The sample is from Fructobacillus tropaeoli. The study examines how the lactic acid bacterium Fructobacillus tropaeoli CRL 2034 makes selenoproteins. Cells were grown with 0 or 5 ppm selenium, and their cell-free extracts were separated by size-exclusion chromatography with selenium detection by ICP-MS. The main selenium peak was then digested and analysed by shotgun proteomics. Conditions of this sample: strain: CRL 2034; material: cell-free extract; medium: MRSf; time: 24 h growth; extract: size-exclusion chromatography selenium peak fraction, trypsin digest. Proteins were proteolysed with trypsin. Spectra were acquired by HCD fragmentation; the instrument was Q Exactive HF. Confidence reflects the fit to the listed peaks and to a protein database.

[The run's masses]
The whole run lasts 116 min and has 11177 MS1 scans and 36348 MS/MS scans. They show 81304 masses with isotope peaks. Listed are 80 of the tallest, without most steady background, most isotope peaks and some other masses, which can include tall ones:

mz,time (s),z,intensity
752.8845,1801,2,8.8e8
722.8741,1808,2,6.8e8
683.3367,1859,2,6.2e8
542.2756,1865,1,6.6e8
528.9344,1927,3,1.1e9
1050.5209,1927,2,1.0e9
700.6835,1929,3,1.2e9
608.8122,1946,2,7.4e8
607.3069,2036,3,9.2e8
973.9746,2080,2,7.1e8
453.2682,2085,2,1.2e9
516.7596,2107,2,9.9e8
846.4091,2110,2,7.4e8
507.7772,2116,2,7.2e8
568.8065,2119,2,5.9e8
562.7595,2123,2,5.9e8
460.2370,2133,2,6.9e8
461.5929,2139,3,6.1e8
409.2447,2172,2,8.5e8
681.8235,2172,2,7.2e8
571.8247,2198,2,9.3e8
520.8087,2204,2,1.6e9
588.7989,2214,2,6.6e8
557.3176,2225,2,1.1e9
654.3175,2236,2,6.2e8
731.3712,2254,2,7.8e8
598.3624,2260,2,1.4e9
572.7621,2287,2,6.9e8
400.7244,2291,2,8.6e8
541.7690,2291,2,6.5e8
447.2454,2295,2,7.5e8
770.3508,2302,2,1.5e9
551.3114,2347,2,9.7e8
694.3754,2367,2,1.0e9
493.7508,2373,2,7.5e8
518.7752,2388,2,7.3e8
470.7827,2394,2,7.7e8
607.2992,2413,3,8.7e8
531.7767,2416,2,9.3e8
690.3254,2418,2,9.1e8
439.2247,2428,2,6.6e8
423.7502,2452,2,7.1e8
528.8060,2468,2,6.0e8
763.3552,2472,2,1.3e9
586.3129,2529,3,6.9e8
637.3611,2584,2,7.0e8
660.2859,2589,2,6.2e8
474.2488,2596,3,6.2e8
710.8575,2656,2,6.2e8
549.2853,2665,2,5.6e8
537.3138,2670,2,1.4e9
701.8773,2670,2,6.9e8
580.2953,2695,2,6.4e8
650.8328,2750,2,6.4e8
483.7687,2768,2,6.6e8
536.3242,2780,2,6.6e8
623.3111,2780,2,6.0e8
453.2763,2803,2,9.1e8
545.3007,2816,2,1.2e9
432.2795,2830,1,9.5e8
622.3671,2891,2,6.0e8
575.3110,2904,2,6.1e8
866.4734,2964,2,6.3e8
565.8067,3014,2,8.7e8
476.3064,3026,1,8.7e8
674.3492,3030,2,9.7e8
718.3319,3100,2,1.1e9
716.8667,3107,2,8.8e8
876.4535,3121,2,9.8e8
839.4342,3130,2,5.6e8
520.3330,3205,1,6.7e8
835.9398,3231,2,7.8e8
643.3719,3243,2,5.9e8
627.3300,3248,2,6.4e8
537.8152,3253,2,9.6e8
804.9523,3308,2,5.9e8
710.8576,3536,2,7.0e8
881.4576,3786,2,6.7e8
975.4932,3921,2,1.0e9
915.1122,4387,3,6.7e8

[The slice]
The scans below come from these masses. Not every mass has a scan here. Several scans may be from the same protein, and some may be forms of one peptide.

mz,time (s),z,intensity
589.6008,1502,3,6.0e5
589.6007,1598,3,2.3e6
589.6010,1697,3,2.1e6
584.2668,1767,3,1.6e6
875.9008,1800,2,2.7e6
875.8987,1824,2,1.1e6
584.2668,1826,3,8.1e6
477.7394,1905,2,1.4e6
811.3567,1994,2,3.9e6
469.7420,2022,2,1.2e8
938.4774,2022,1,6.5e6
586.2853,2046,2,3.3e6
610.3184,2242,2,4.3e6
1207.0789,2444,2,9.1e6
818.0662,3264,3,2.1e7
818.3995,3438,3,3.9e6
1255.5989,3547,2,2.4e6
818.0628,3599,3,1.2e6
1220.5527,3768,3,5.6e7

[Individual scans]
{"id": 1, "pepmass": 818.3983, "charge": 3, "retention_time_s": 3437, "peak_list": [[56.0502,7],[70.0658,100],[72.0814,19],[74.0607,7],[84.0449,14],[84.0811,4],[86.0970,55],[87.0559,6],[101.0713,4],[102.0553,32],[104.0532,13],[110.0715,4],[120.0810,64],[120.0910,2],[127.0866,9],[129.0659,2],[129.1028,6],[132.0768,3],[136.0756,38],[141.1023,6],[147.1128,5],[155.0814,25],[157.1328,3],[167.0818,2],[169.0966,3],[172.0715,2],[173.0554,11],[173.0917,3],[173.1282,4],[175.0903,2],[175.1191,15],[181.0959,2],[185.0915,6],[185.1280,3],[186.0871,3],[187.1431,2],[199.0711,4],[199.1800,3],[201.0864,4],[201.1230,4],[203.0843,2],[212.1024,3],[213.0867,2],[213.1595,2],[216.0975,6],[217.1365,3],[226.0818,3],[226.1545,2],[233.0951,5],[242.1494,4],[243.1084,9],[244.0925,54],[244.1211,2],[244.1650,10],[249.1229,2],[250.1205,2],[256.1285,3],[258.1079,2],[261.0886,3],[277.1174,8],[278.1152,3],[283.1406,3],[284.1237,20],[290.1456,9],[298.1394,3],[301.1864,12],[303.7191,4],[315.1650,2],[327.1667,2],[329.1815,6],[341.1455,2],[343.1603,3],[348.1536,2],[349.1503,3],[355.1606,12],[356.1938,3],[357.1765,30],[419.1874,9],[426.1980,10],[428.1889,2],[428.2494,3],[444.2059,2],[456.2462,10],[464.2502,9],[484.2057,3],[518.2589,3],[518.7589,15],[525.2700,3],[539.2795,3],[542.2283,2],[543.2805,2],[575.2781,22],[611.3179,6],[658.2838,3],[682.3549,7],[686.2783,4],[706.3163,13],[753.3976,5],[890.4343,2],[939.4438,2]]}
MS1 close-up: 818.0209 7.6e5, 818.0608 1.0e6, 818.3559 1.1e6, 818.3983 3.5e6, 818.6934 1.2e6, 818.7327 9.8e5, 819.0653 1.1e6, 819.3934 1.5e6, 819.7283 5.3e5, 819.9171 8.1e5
Potential peptides:
1) N(+0.98)GALVSINQGQTTNYAIMGVEDR at M+1 | 75%
Fragment matches:
m/z 175.1191: y1
m/z 290.1456: y2
m/z 419.1874: y3
m/z 518.2589: y4
m/z 575.2781: y5
m/z 706.3163: y6
m/z 890.4343: y8
m/z 173.0554: b2
m/z 244.0925: b3
m/z 357.1765: b4
m/z 456.2462: b5
m/z 543.2805: b6
m/z 226.0818: b3-H2O
m/z 525.2700: b6-H2O
m/z 216.0975: a3
m/z 329.1815: a4
m/z 428.2494: a5
m/z 242.1494: internal-GAL
m/z 315.1650: internal-SIN
m/z 349.1503: internal-NYA
m/z 356.1938: internal-INQ
m/z 428.1889: internal-NQGQ
m/z 72.0814: imm V
m/z 74.0607: imm T
m/z 84.0449: imm E-H2O
m/z 86.0970: imm L/I
m/z 87.0559: imm N
m/z 101.0713: imm Q
m/z 102.0553: imm E
m/z 104.0532: imm M
m/z 136.0756: imm Y

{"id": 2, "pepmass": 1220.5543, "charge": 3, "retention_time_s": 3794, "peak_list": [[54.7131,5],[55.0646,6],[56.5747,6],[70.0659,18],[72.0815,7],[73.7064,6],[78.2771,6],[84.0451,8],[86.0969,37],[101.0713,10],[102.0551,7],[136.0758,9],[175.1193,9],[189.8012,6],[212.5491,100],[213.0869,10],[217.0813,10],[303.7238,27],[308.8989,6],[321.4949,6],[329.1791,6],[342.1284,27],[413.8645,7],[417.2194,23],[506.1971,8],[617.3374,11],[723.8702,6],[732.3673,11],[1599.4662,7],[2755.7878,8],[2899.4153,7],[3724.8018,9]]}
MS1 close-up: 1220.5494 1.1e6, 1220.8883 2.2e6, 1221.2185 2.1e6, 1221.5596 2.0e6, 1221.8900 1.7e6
Potential peptides:
1) EEDGQTTEPYESIQIDTPDEYSSTVIDSLNQR | 60%
Fragment matches:
m/z 175.1193: y1
m/z 417.2194: y3
m/z 617.3374: y5
m/z 732.3673: y6
m/z 102.0551: a1
m/z 329.1791: internal-SIQ
m/z 342.1284: internal-PDE
m/z 70.0659: imm P
m/z 72.0815: imm V
m/z 84.0451: imm E-H2O
m/z 86.0969: imm L/I
m/z 101.0713: imm Q
m/z 136.0758: imm Y

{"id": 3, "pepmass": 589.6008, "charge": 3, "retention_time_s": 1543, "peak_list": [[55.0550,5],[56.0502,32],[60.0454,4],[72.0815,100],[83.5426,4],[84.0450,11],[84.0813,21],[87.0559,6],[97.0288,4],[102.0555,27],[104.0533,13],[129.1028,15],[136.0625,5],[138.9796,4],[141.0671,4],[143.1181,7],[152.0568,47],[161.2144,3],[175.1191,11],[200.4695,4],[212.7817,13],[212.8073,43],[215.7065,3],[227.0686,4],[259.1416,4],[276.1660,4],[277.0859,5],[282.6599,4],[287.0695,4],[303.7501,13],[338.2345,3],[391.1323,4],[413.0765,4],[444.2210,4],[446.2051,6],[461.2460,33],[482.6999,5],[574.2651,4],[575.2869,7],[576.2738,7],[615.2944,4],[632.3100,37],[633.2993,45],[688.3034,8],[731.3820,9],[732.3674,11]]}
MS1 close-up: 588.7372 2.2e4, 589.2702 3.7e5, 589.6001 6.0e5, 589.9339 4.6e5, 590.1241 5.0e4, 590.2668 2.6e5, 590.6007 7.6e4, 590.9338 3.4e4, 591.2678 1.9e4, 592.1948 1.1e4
Potential peptides:
1) KGEMQNM(+15.99)EAVGN(+0.98)GQTR | 80%
2) KGEMQNM(+15.99)EAVGNGQTR at M+1 | 15%
The extra dalton could be deamidation or an isotope peak.
Fragment matches, taking the likeliest candidate:
m/z 175.1191: y1
m/z 276.1660: y2
m/z 461.2460: y4
m/z 576.2738: y5
m/z 633.2993: y6
m/z 732.3674: y7
m/z 446.2051: b4
m/z 574.2651: b5
m/z 688.3034: b6
m/z 482.6999: b8^2
m/z 259.1416: y2-NH3
m/z 444.2210: y4-NH3
m/z 615.2944: y6-H2O
m/z 277.0859: internal-M(+15.99)E
m/z 72.0815: imm V
m/z 84.0450: imm E-H2O
m/z 84.0813: imm K-NH3
m/z 87.0559: imm N
m/z 102.0555: imm E
m/z 104.0533: imm M

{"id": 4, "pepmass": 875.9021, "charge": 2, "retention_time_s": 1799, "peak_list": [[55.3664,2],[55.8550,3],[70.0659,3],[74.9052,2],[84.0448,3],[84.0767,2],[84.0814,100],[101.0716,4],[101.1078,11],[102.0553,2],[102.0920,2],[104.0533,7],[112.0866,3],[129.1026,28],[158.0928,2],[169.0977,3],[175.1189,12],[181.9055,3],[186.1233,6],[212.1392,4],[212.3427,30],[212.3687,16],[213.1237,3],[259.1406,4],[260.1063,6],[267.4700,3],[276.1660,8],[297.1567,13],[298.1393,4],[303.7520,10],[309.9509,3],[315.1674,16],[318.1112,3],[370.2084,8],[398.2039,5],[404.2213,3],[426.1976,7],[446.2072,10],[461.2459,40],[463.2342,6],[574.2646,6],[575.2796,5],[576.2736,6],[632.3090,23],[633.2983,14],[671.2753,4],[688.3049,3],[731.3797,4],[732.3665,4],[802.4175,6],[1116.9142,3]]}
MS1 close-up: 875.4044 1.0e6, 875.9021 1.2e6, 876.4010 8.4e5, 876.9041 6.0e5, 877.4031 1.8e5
Potential peptides:
1) KGEMQNMEAVGNGQTR at M+1 | 90%
2) KGEMQNMEAVGN(+0.98)GQTR | 10%
The extra dalton could be deamidation or an isotope peak.
Fragment matches, taking the likeliest candidate:
m/z 175.1189: y1
m/z 276.1660: y2
m/z 404.2213: y3
m/z 461.2459: y4
m/z 632.3090: y6
m/z 731.3797: y7
m/z 802.4175: y8
m/z 186.1233: b2
m/z 315.1674: b3
m/z 446.2072: b4
m/z 574.2646: b5
m/z 688.3049: b6
m/z 158.0928: y1-NH3
m/z 259.1406: y2-NH3
m/z 169.0977: b2-NH3
m/z 297.1567: b3-H2O
m/z 298.1393: b3-NH3
m/z 671.2753: b6-NH3
m/z 101.1078: a1
m/z 260.1063: internal-MQ
m/z 318.1112: internal-GEM
m/z 84.0448: imm E-H2O
m/z 84.0814: imm K-NH3
m/z 101.0716: imm Q
m/z 102.0553: imm E
m/z 104.0533: imm M
m/z 112.0866: imm R-NH3

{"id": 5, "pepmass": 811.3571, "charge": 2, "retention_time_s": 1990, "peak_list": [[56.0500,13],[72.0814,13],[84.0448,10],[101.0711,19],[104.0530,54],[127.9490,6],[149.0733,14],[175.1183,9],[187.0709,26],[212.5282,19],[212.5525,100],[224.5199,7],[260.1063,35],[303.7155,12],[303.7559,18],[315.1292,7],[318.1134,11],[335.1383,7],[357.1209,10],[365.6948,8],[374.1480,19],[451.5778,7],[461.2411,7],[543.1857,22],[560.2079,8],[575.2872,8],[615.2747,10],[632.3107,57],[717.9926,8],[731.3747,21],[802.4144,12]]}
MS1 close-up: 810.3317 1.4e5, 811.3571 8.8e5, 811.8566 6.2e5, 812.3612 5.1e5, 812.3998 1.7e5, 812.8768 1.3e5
Potential peptides:
1) GEMQNMEAVGNGQTR | 99%
Fragment matches:
m/z 175.1183: y1
m/z 461.2411: y4
m/z 575.2872: y5
m/z 632.3107: y6
m/z 731.3747: y7
m/z 802.4144: y8
m/z 187.0709: b2
m/z 318.1134: b3
m/z 560.2079: b5
m/z 615.2747: y6-NH3
m/z 543.1857: b5-NH3
m/z 260.1063: internal-MQ
m/z 374.1480: internal-MQN
m/z 72.0814: imm V
m/z 84.0448: imm E-H2O
m/z 101.0711: imm Q
m/z 104.0530: imm M

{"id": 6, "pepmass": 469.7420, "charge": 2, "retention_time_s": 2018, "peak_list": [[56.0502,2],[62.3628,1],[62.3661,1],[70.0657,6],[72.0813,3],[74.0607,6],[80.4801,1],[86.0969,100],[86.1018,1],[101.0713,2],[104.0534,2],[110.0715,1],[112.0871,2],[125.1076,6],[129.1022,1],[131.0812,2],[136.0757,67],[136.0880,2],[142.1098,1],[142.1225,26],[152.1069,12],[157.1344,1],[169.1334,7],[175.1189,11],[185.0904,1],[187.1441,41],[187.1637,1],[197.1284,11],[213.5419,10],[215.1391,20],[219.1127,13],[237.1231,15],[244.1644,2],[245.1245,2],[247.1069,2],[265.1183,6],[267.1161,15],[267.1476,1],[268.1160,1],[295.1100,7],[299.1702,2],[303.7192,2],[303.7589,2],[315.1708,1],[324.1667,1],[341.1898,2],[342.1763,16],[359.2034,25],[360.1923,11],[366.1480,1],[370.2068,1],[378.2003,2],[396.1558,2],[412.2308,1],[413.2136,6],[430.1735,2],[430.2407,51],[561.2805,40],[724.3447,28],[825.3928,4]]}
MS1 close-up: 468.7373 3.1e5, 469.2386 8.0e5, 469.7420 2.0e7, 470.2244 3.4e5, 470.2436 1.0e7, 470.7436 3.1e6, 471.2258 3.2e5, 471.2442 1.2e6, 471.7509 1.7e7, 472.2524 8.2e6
Potential peptides:
1) LTYMAPSR | 99%
Fragment matches:
m/z 175.1189: y1
m/z 359.2034: y3
m/z 430.2407: y4
m/z 561.2805: y5
m/z 724.3447: y6
m/z 825.3928: y7
m/z 215.1391: b2
m/z 378.2003: b3
m/z 245.1245: y2-NH3
m/z 341.1898: y3-H2O
m/z 342.1763: y3-NH3
m/z 412.2308: y4-H2O
m/z 413.2136: y4-NH3
m/z 197.1284: b2-H2O
m/z 360.1923: b3-H2O
m/z 187.1441: a2
m/z 185.0904: internal-PS
m/z 237.1231: internal-TY-CO
m/z 247.1069: internal-TY-H2O
m/z 265.1183: internal-TY
m/z 267.1161: internal-YM-CO
m/z 295.1100: internal-YM
m/z 366.1480: internal-YMA
m/z 396.1558: internal-TYM
m/z 70.0657: imm P
m/z 74.0607: imm T
m/z 86.0969: imm L/I
m/z 104.0534: imm M
m/z 112.0871: imm R-NH3
m/z 136.0757: imm Y

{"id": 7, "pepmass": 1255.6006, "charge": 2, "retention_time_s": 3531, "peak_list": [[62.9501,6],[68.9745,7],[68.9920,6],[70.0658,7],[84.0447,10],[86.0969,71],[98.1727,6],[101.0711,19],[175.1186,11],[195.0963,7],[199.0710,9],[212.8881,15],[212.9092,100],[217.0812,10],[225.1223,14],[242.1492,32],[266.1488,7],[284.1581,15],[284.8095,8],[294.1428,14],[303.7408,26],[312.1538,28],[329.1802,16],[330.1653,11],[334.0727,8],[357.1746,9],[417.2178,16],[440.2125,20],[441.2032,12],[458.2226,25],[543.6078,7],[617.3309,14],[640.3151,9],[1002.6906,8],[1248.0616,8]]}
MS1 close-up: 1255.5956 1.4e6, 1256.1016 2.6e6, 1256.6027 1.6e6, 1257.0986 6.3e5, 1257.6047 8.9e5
Potential peptides:
1) ESIQIDTPDEYSSTVIDSLNQR | 90%
Fragment matches:
m/z 175.1186: y1
m/z 417.2178: y3
m/z 617.3309: y5
m/z 217.0812: b2
m/z 330.1653: b3
m/z 458.2226: b4
m/z 199.0710: b2-H2O
m/z 312.1538: b3-H2O
m/z 440.2125: b4-H2O
m/z 329.1802: internal-SIQ
m/z 357.1746: internal-QID
m/z 70.0658: imm P
m/z 84.0447: imm E-H2O
m/z 86.0969: imm L/I
m/z 101.0711: imm Q

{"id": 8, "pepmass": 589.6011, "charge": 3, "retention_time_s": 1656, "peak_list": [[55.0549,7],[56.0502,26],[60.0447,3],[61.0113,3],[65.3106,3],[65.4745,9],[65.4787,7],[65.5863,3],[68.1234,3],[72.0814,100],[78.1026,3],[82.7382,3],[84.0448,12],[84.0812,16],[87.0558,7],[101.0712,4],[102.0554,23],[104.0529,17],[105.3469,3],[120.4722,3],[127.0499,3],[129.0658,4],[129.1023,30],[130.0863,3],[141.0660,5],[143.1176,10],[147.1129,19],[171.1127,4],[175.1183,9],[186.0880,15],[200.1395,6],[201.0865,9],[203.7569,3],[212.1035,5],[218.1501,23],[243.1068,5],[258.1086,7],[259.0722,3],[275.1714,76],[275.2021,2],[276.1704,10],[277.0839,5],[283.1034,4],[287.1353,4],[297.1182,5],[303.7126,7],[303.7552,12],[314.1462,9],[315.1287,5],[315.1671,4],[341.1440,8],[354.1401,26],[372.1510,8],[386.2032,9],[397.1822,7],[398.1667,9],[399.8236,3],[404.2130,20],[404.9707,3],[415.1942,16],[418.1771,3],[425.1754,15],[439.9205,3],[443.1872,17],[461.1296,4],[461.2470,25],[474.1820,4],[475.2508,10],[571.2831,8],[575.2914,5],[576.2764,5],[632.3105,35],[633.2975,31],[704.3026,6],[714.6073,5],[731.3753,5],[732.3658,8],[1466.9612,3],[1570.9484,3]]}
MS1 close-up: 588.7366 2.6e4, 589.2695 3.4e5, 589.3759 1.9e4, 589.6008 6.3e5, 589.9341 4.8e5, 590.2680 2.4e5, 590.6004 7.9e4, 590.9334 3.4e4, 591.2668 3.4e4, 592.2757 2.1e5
Potential peptides:
1) KGEM(+15.99)QNMEAVGN(+0.98)GQTR | 80%
2) KGEMQNM(+15.99)EAVGN(+0.98)GQTR | 15%
These differ only in where the modification sits.
Fragment matches, taking the likeliest candidate:
m/z 175.1183: y1
m/z 276.1704: y2
m/z 461.2470: y4
m/z 576.2764: y5
m/z 633.2975: y6
m/z 732.3658: y7
m/z 315.1671: b3
m/z 704.3026: b6
m/z 418.1771: b7^2
m/z 474.1820: b8-NH3^2
m/z 287.1353: internal-GQT
m/z 72.0814: imm V
m/z 84.0448: imm E-H2O
m/z 84.0812: imm K-NH3
m/z 87.0558: imm N
m/z 101.0712: imm Q
m/z 102.0554: imm E
m/z 104.0529: imm M

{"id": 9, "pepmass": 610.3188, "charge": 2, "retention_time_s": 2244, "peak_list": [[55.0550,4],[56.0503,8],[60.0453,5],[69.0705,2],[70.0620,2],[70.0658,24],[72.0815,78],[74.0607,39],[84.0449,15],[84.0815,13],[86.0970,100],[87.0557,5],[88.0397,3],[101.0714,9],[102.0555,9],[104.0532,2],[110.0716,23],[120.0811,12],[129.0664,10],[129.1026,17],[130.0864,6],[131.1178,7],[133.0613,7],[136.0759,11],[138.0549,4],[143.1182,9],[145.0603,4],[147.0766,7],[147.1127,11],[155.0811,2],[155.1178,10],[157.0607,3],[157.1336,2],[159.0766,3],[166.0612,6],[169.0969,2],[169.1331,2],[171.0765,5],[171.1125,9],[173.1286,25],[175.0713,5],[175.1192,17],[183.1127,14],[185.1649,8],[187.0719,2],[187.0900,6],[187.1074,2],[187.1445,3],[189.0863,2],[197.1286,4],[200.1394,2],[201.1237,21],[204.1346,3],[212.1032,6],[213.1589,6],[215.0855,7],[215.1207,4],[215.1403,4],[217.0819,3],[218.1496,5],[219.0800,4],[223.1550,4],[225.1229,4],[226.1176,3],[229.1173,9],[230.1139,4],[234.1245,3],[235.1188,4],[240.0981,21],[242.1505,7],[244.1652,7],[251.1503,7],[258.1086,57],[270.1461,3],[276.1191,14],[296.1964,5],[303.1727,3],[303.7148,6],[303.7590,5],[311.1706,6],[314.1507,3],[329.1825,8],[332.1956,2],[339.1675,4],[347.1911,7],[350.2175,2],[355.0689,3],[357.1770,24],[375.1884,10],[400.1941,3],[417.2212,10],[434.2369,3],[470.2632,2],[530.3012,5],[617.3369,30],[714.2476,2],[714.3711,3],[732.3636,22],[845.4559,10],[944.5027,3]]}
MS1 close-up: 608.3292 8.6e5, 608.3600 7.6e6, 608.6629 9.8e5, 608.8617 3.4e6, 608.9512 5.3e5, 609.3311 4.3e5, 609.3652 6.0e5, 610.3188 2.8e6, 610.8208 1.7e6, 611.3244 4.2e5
Compared with scan 7, the neutral mass is about 1290.56 Da lighter. Shared peaks include that scan's y1, y3 and y5.
Potential peptides:
1) SSTVIDSLNQR | 99%
Fragment matches:
m/z 175.1192: y1
m/z 417.2212: y3
m/z 530.3012: y4
m/z 617.3369: y5
m/z 732.3636: y6
m/z 845.4559: y7
m/z 175.0713: b2
m/z 276.1191: b3
m/z 375.1884: b4
m/z 400.1941: y3-NH3
m/z 157.0607: b2-H2O
m/z 258.1086: b3-H2O
m/z 357.1770: b4-H2O
m/z 470.2632: b5-H2O
m/z 60.0453: a1
m/z 147.0766: a2
m/z 347.1911: a4
m/z 171.0765: internal-ST-H2O
m/z 173.1286: internal-TV-CO
m/z 183.1127: internal-TV-H2O
m/z 185.1649: internal-VI-CO
m/z 189.0863: internal-ST
m/z 201.1237: internal-TV
m/z 213.1589: internal-VI
m/z 229.1173: internal-ID
m/z 72.0815: imm V
m/z 74.0607: imm T
m/z 84.0449: imm Q-NH3
m/z 86.0970: imm L/I
m/z 87.0557: imm N
m/z 88.0397: imm D
m/z 101.0714: imm Q

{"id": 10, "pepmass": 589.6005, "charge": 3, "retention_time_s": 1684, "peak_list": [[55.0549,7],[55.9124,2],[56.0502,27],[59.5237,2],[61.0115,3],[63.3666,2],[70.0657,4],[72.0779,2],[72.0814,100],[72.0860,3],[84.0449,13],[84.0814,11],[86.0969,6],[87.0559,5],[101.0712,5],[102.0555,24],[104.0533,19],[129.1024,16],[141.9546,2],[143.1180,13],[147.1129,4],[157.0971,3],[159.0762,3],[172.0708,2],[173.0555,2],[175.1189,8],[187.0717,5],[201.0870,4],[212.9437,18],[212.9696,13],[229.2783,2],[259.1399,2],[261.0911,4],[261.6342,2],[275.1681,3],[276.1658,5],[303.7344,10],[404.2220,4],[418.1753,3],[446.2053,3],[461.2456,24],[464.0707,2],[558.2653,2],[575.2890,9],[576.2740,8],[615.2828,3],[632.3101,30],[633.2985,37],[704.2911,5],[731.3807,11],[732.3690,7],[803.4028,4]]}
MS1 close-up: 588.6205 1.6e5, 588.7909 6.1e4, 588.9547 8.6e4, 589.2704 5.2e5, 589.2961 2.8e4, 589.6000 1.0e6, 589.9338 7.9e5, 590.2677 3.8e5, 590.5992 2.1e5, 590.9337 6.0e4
Potential peptides:
1) KGEMQNM(+15.99)EAVGN(+0.98)GQTR | 75%
2) KGEM(+15.99)QNMEAVGN(+0.98)GQTR | 20%
These differ only in where the modification sits.
Fragment matches, taking the likeliest candidate:
m/z 175.1189: y1
m/z 276.1658: y2
m/z 404.2220: y3
m/z 461.2456: y4
m/z 576.2740: y5
m/z 633.2985: y6
m/z 732.3690: y7
m/z 803.4028: y8
m/z 446.2053: b4
m/z 418.1753: b7^2
m/z 259.1399: y2-NH3
m/z 558.2653: y5-H2O
m/z 615.2828: y6-H2O
m/z 129.1024: internal-VG-CO
m/z 157.0971: internal-VG
m/z 159.0762: internal-GE-CO
m/z 173.0555: internal-GN(+0.98)
m/z 187.0717: internal-GE
m/z 201.0870: internal-EA
m/z 261.0911: internal-EM
m/z 72.0814: imm V
m/z 84.0449: imm E-H2O
m/z 84.0814: imm K-NH3
m/z 87.0559: imm N
m/z 101.0712: imm Q
m/z 102.0555: imm E
m/z 104.0533: imm M

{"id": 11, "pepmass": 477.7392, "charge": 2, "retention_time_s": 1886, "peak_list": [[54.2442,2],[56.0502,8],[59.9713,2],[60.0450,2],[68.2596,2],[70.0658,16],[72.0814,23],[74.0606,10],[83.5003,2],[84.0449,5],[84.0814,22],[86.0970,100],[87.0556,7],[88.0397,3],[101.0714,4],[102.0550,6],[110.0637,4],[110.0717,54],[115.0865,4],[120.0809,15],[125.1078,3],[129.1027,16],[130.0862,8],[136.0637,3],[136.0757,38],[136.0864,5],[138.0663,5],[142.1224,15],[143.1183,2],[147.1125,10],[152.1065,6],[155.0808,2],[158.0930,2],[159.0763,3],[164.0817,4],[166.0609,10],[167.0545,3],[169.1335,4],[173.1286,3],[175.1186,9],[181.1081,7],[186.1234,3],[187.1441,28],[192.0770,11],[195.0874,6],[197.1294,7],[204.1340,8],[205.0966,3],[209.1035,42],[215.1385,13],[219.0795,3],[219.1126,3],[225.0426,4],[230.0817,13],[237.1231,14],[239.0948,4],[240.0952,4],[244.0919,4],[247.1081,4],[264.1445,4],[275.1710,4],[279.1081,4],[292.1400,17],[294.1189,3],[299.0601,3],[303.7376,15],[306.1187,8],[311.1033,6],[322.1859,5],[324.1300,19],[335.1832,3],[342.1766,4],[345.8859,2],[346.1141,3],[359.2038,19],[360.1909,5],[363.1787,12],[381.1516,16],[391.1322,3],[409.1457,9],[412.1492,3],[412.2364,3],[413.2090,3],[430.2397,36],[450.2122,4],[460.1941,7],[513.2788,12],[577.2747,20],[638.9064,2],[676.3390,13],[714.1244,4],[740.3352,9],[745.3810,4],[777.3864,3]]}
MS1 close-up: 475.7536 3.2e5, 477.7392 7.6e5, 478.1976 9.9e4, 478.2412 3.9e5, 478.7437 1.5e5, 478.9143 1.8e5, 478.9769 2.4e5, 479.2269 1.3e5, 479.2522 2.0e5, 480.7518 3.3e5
Against scan 6, the neutral mass is about 15.99 Da heavier. The peaks in common include scan 6's b2, y1, y3 and y4. Shifted by that mass: that scan's y5 to 577.2747, y6 to 740.3352.
Potential peptides:
1) LTYM(+15.99)APSR | 99%
Fragment matches:
m/z 175.1186: y1
m/z 359.2038: y3
m/z 430.2397: y4
m/z 577.2747: y5
m/z 740.3352: y6
m/z 215.1385: b2
m/z 158.0930: y1-NH3
m/z 342.1766: y3-NH3
m/z 413.2090: y4-NH3
m/z 513.2788: y5-CH4SO
m/z 676.3390: y6-CH4SO
m/z 777.3864: y7-CH4SO
m/z 197.1294: b2-H2O
m/z 360.1909: b3-H2O
m/z 187.1441: a2
m/z 412.1492: internal-TYM(+15.99)
m/z 60.0450: imm S
m/z 70.0658: imm P
m/z 74.0606: imm T
m/z 86.0970: imm L/I
m/z 136.0757: imm Y

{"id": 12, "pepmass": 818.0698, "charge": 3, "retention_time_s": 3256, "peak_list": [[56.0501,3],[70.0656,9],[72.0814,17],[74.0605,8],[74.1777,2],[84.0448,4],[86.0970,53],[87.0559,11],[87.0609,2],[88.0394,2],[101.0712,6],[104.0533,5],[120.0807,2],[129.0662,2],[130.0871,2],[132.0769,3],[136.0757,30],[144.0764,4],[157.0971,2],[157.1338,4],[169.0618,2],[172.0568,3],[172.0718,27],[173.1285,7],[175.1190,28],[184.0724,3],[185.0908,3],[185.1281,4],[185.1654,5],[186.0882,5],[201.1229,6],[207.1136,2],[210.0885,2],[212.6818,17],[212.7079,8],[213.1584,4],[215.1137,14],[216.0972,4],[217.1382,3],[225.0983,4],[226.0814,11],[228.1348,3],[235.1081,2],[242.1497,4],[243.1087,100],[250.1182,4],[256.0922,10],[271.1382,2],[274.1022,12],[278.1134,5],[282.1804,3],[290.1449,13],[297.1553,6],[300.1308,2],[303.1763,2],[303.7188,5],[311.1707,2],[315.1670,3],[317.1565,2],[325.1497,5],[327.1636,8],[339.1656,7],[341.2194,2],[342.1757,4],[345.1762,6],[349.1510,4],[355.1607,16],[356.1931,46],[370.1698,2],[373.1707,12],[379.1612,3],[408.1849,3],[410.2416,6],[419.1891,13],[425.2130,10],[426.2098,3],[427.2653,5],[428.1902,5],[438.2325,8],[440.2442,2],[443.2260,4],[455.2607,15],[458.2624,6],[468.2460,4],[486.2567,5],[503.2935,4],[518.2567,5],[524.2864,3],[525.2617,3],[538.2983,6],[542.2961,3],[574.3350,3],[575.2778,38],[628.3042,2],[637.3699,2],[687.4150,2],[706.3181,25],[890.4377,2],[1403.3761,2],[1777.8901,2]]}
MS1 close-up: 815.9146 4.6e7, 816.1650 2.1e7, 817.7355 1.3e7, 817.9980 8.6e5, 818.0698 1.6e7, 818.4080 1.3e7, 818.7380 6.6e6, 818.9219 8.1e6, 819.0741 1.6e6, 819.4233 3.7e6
Potential peptides:
1) NGALVSINQGQTTNYAIMGVEDR at M+1 | 95%
Fragment matches:
m/z 175.1190: y1
m/z 290.1449: y2
m/z 419.1891: y3
m/z 518.2567: y4
m/z 575.2778: y5
m/z 706.3181: y6
m/z 890.4377: y8
m/z 172.0718: b2
m/z 243.1087: b3
m/z 356.1931: b4
m/z 455.2607: b5
m/z 542.2961: b6
m/z 225.0983: b3-H2O
m/z 226.0814: b3-NH3
m/z 339.1656: b4-NH3
m/z 438.2325: b5-NH3
m/z 524.2864: b6-H2O
m/z 525.2617: b6-NH3
m/z 637.3699: b7-H2O
m/z 87.0559: a1
m/z 144.0764: a2
m/z 215.1137: a3
m/z 427.2653: a5
m/z 129.0662: internal-GA
m/z 157.0971: internal-GV
m/z 157.1338: internal-AL-CO
m/z 173.1285: internal-SI-CO
m/z 185.1281: internal-AL
m/z 185.1654: internal-LV-CO
m/z 186.0882: internal-QG
m/z 201.1229: internal-SI
m/z 207.1136: internal-YA-CO
m/z 213.1584: internal-LV
m/z 216.0972: internal-TN
m/z 228.1348: internal-IN
m/z 235.1081: internal-YA
m/z 242.1497: internal-GAL
m/z 250.1182: internal-NY-CO
m/z 278.1134: internal-NY
m/z 297.1553: internal-SIN-H2O
m/z 300.1308: internal-NQG
m/z 315.1670: internal-SIN
m/z 341.2194: internal-GALV
m/z 349.1510: internal-NYA
m/z 379.1612: internal-TNY
m/z 428.1902: internal-NQGQ
m/z 443.2260: internal-SINQ
m/z 72.0814: imm V
m/z 74.0605: imm T
m/z 84.0448: imm E-H2O
m/z 86.0970: imm L/I
m/z 88.0394: imm D
m/z 101.0712: imm Q
m/z 104.0533: imm M
m/z 136.0757: imm Y

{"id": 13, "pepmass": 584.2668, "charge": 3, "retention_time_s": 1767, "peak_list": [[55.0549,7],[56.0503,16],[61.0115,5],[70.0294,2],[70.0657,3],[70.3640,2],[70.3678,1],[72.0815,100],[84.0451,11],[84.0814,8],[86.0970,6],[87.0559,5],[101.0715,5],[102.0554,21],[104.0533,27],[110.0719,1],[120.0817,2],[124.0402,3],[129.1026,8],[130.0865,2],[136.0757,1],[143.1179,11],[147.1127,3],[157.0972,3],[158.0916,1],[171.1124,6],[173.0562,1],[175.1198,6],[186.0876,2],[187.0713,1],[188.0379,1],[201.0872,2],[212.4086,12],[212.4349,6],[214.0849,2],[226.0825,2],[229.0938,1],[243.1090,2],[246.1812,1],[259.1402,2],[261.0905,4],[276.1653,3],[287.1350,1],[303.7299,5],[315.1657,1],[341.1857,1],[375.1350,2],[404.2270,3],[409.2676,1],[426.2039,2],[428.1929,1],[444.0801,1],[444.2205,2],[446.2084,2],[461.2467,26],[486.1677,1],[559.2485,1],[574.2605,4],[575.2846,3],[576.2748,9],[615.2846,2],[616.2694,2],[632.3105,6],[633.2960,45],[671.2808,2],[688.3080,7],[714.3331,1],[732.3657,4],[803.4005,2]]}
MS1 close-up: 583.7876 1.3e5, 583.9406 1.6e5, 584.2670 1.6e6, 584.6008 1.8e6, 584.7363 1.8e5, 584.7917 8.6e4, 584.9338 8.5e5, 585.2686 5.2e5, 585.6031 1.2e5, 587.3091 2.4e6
Potential peptides:
1) KGEMQNMEAVGN(+0.98)GQTR | 99%
Fragment matches:
m/z 175.1198: y1
m/z 276.1653: y2
m/z 404.2270: y3
m/z 461.2467: y4
m/z 576.2748: y5
m/z 633.2960: y6
m/z 732.3657: y7
m/z 803.4005: y8
m/z 315.1657: b3
m/z 446.2084: b4
m/z 574.2605: b5
m/z 688.3080: b6
m/z 158.0916: y1-NH3
m/z 259.1402: y2-NH3
m/z 444.2205: y4-NH3
m/z 559.2485: y5-NH3
m/z 615.2846: y6-H2O
m/z 616.2694: y6-NH3
m/z 428.1929: b4-H2O
m/z 671.2808: b6-NH3
m/z 129.1026: internal-VG-CO
m/z 143.1179: internal-AV-CO
m/z 157.0972: internal-VG
m/z 171.1124: internal-AV
m/z 173.0562: internal-GN(+0.98)
m/z 186.0876: internal-GQ
m/z 187.0713: internal-GE
m/z 201.0872: internal-EA
m/z 243.1090: internal-QN
m/z 261.0905: internal-EM
m/z 287.1350: internal-GQT
m/z 375.1350: internal-NME
m/z 72.0815: imm V
m/z 84.0451: imm E-H2O
m/z 84.0814: imm K-NH3
m/z 87.0559: imm N
m/z 101.0715: imm Q
m/z 102.0554: imm E
m/z 104.0533: imm M

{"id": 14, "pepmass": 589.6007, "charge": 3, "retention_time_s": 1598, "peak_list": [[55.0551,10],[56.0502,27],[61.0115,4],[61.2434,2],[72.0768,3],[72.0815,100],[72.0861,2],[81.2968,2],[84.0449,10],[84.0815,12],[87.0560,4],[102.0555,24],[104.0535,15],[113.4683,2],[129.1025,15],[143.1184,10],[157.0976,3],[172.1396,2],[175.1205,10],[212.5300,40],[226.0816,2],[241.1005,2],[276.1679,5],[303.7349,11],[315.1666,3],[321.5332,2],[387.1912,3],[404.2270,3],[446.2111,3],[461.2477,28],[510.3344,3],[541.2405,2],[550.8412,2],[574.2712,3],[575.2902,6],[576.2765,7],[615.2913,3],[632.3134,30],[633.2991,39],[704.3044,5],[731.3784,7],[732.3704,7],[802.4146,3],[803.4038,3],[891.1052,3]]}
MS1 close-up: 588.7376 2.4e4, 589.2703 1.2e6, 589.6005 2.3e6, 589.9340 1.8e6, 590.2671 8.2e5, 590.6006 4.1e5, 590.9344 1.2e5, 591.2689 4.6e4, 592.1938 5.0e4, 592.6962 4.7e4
Relative to scan 13, the neutral mass is about 16.00 Da heavier. Shared peaks include that scan's y1, y2, y3, y4, y5, y6, y7 and y8.
Potential peptides:
1) KGEMQNM(+15.99)EAVGN(+0.98)GQTR | 85%
2) KGEM(+15.99)QNMEAVGN(+0.98)GQTR | 10%
These differ only in where the modification sits.
Fragment matches, taking the likeliest candidate:
m/z 175.1205: y1
m/z 276.1679: y2
m/z 404.2270: y3
m/z 461.2477: y4
m/z 576.2765: y5
m/z 633.2991: y6
m/z 732.3704: y7
m/z 803.4038: y8
m/z 315.1666: b3
m/z 446.2111: b4
m/z 574.2712: b5
m/z 615.2913: y6-H2O
m/z 129.1025: internal-VG-CO
m/z 157.0976: internal-VG
m/z 72.0815: imm V
m/z 84.0449: imm E-H2O
m/z 84.0815: imm K-NH3
m/z 87.0560: imm N
m/z 102.0555: imm E
m/z 104.0535: imm M

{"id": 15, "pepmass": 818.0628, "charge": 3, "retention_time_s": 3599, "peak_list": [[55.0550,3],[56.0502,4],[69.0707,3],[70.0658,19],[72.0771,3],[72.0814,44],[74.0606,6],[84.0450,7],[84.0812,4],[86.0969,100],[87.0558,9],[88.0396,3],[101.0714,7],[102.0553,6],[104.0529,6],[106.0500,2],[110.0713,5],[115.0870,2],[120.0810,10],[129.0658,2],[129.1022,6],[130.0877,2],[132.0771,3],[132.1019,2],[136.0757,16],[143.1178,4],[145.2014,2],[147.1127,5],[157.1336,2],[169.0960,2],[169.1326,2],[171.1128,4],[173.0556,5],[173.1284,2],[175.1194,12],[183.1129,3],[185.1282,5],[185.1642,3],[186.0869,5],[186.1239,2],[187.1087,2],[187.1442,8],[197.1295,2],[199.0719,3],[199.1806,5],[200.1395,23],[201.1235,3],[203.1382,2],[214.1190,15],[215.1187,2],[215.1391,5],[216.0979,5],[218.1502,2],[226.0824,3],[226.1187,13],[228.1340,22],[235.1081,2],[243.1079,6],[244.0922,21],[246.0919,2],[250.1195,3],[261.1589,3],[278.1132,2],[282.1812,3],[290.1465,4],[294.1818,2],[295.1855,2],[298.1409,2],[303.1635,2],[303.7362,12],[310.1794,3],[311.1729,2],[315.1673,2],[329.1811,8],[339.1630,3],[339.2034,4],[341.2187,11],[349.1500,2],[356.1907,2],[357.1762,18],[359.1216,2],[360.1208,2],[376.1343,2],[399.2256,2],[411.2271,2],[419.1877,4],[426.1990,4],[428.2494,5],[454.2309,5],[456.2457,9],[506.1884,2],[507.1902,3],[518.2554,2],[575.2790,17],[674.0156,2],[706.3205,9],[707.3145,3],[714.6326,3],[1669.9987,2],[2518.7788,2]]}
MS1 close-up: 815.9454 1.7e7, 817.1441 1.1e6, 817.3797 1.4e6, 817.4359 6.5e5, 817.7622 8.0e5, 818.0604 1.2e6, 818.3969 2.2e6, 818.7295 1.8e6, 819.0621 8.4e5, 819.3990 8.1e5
Potential peptides:
1) N(+0.98)GALVSINQGQTTNYAIMGVEDR | 90%
Fragment matches:
m/z 175.1194: y1
m/z 290.1465: y2
m/z 419.1877: y3
m/z 518.2554: y4
m/z 575.2790: y5
m/z 706.3205: y6
m/z 173.0556: b2
m/z 244.0922: b3
m/z 357.1762: b4
m/z 456.2457: b5
m/z 226.0824: b3-H2O
m/z 339.1630: b4-H2O
m/z 88.0396: a1
m/z 216.0979: a3
m/z 329.1811: a4
m/z 428.2494: a5
m/z 129.0658: internal-GA
m/z 157.1336: internal-AL-CO
m/z 169.0960: internal-VS-H2O
m/z 173.1284: internal-SI-CO
m/z 183.1129: internal-SI-H2O
m/z 185.1282: internal-AL
m/z 186.0869: internal-QG
m/z 187.1087: internal-VS
m/z 200.1395: internal-IN-CO
m/z 201.1235: internal-SI
m/z 228.1340: internal-IN
m/z 235.1081: internal-YA
m/z 243.1079: internal-NQ
m/z 250.1195: internal-NY-CO
m/z 278.1132: internal-NY
m/z 315.1673: internal-SIN
m/z 341.2187: internal-GALV
m/z 349.1500: internal-NYA
m/z 356.1907: internal-INQ
m/z 72.0814: imm V
m/z 74.0606: imm T
m/z 84.0450: imm E-H2O
m/z 86.0969: imm L/I
m/z 87.0558: imm N
m/z 101.0714: imm Q
m/z 102.0553: imm E
m/z 104.0529: imm M
m/z 136.0757: imm Y

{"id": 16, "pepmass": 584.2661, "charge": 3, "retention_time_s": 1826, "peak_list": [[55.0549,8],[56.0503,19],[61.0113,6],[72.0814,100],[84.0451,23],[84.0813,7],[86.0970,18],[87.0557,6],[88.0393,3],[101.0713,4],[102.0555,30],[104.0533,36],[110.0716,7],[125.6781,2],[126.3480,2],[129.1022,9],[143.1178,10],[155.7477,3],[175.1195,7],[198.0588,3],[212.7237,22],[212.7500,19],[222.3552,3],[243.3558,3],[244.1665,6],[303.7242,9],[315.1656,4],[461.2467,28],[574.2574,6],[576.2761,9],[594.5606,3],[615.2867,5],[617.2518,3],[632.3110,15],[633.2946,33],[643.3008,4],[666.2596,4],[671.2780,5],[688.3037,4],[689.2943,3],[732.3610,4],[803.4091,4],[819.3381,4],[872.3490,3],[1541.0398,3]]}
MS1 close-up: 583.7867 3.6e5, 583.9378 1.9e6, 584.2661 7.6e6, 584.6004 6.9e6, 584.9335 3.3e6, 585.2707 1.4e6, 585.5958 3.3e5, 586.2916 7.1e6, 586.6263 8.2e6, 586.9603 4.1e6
The same precursor as scan 13. Shared peaks include that scan's b5, b6, y1, y4, y5, y6, y7 and y8.
Potential peptides:
1) KGEMQNMEAVGN(+0.98)GQTR | 99%
Fragment matches:
m/z 175.1195: y1
m/z 461.2467: y4
m/z 576.2761: y5
m/z 633.2946: y6
m/z 732.3610: y7
m/z 803.4091: y8
m/z 315.1656: b3
m/z 574.2574: b5
m/z 688.3037: b6
m/z 819.3381: b7
m/z 615.2867: y6-H2O
m/z 671.2780: b6-NH3
m/z 72.0814: imm V
m/z 84.0451: imm E-H2O
m/z 84.0813: imm K-NH3
m/z 87.0557: imm N
m/z 101.0713: imm Q
m/z 102.0555: imm E
m/z 104.0533: imm M

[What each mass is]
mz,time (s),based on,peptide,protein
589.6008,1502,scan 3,KGEMQNM(+15.99)EAVGN(+0.98)GQTR (uncertain),bipA
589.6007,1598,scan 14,KGEMQNM(+15.99)EAVGN(+0.98)GQTR (site uncertain),bipA
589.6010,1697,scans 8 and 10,KGEM(+15.99)QNMEAVGN(+0.98)GQTR (site uncertain),bipA
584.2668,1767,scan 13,KGEMQNMEAVGN(+0.98)GQTR,bipA
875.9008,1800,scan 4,KGEMQNMEAVGNGQTR at M+1,bipA
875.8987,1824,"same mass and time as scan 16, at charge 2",KGEMQNMEAVGN(+0.98)GQTR,bipA
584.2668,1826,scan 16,KGEMQNMEAVGN(+0.98)GQTR,bipA
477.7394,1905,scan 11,LTYM(+15.99)APSR,bipA
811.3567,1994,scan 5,GEMQNMEAVGNGQTR,bipA
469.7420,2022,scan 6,LTYMAPSR,bipA
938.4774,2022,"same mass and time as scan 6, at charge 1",LTYMAPSR,bipA
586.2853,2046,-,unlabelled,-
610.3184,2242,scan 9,SSTVIDSLNQR,bipA
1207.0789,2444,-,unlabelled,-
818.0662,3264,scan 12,NGALVSINQGQTTNYAIMGVEDR at M+1,bipA
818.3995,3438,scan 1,N(+0.98)GALVSINQGQTTNYAIMGVEDR at M+1 (uncertain),"bipA, if the peptide is right"
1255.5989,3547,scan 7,ESIQIDTPDEYSSTVIDSLNQR,bipA
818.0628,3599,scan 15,N(+0.98)GALVSINQGQTTNYAIMGVEDR,bipA
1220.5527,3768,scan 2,EEDGQTTEPYESIQIDTPDEYSSTVIDSLNQR (uncertain),"bipA, if the peptide is right"

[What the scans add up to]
- Scans 3, 4, 5, 6, 7, 8, 9, 10, 11, 12, 13, 14, 15 and 16: 6 peptides of Large ribosomal subunit assembly factor BipA (bipA, A0A3F3H0F6). These scans cover residues 408-453 and 492-514 of its 612 residues. Scans 1 and 2 may belong here too.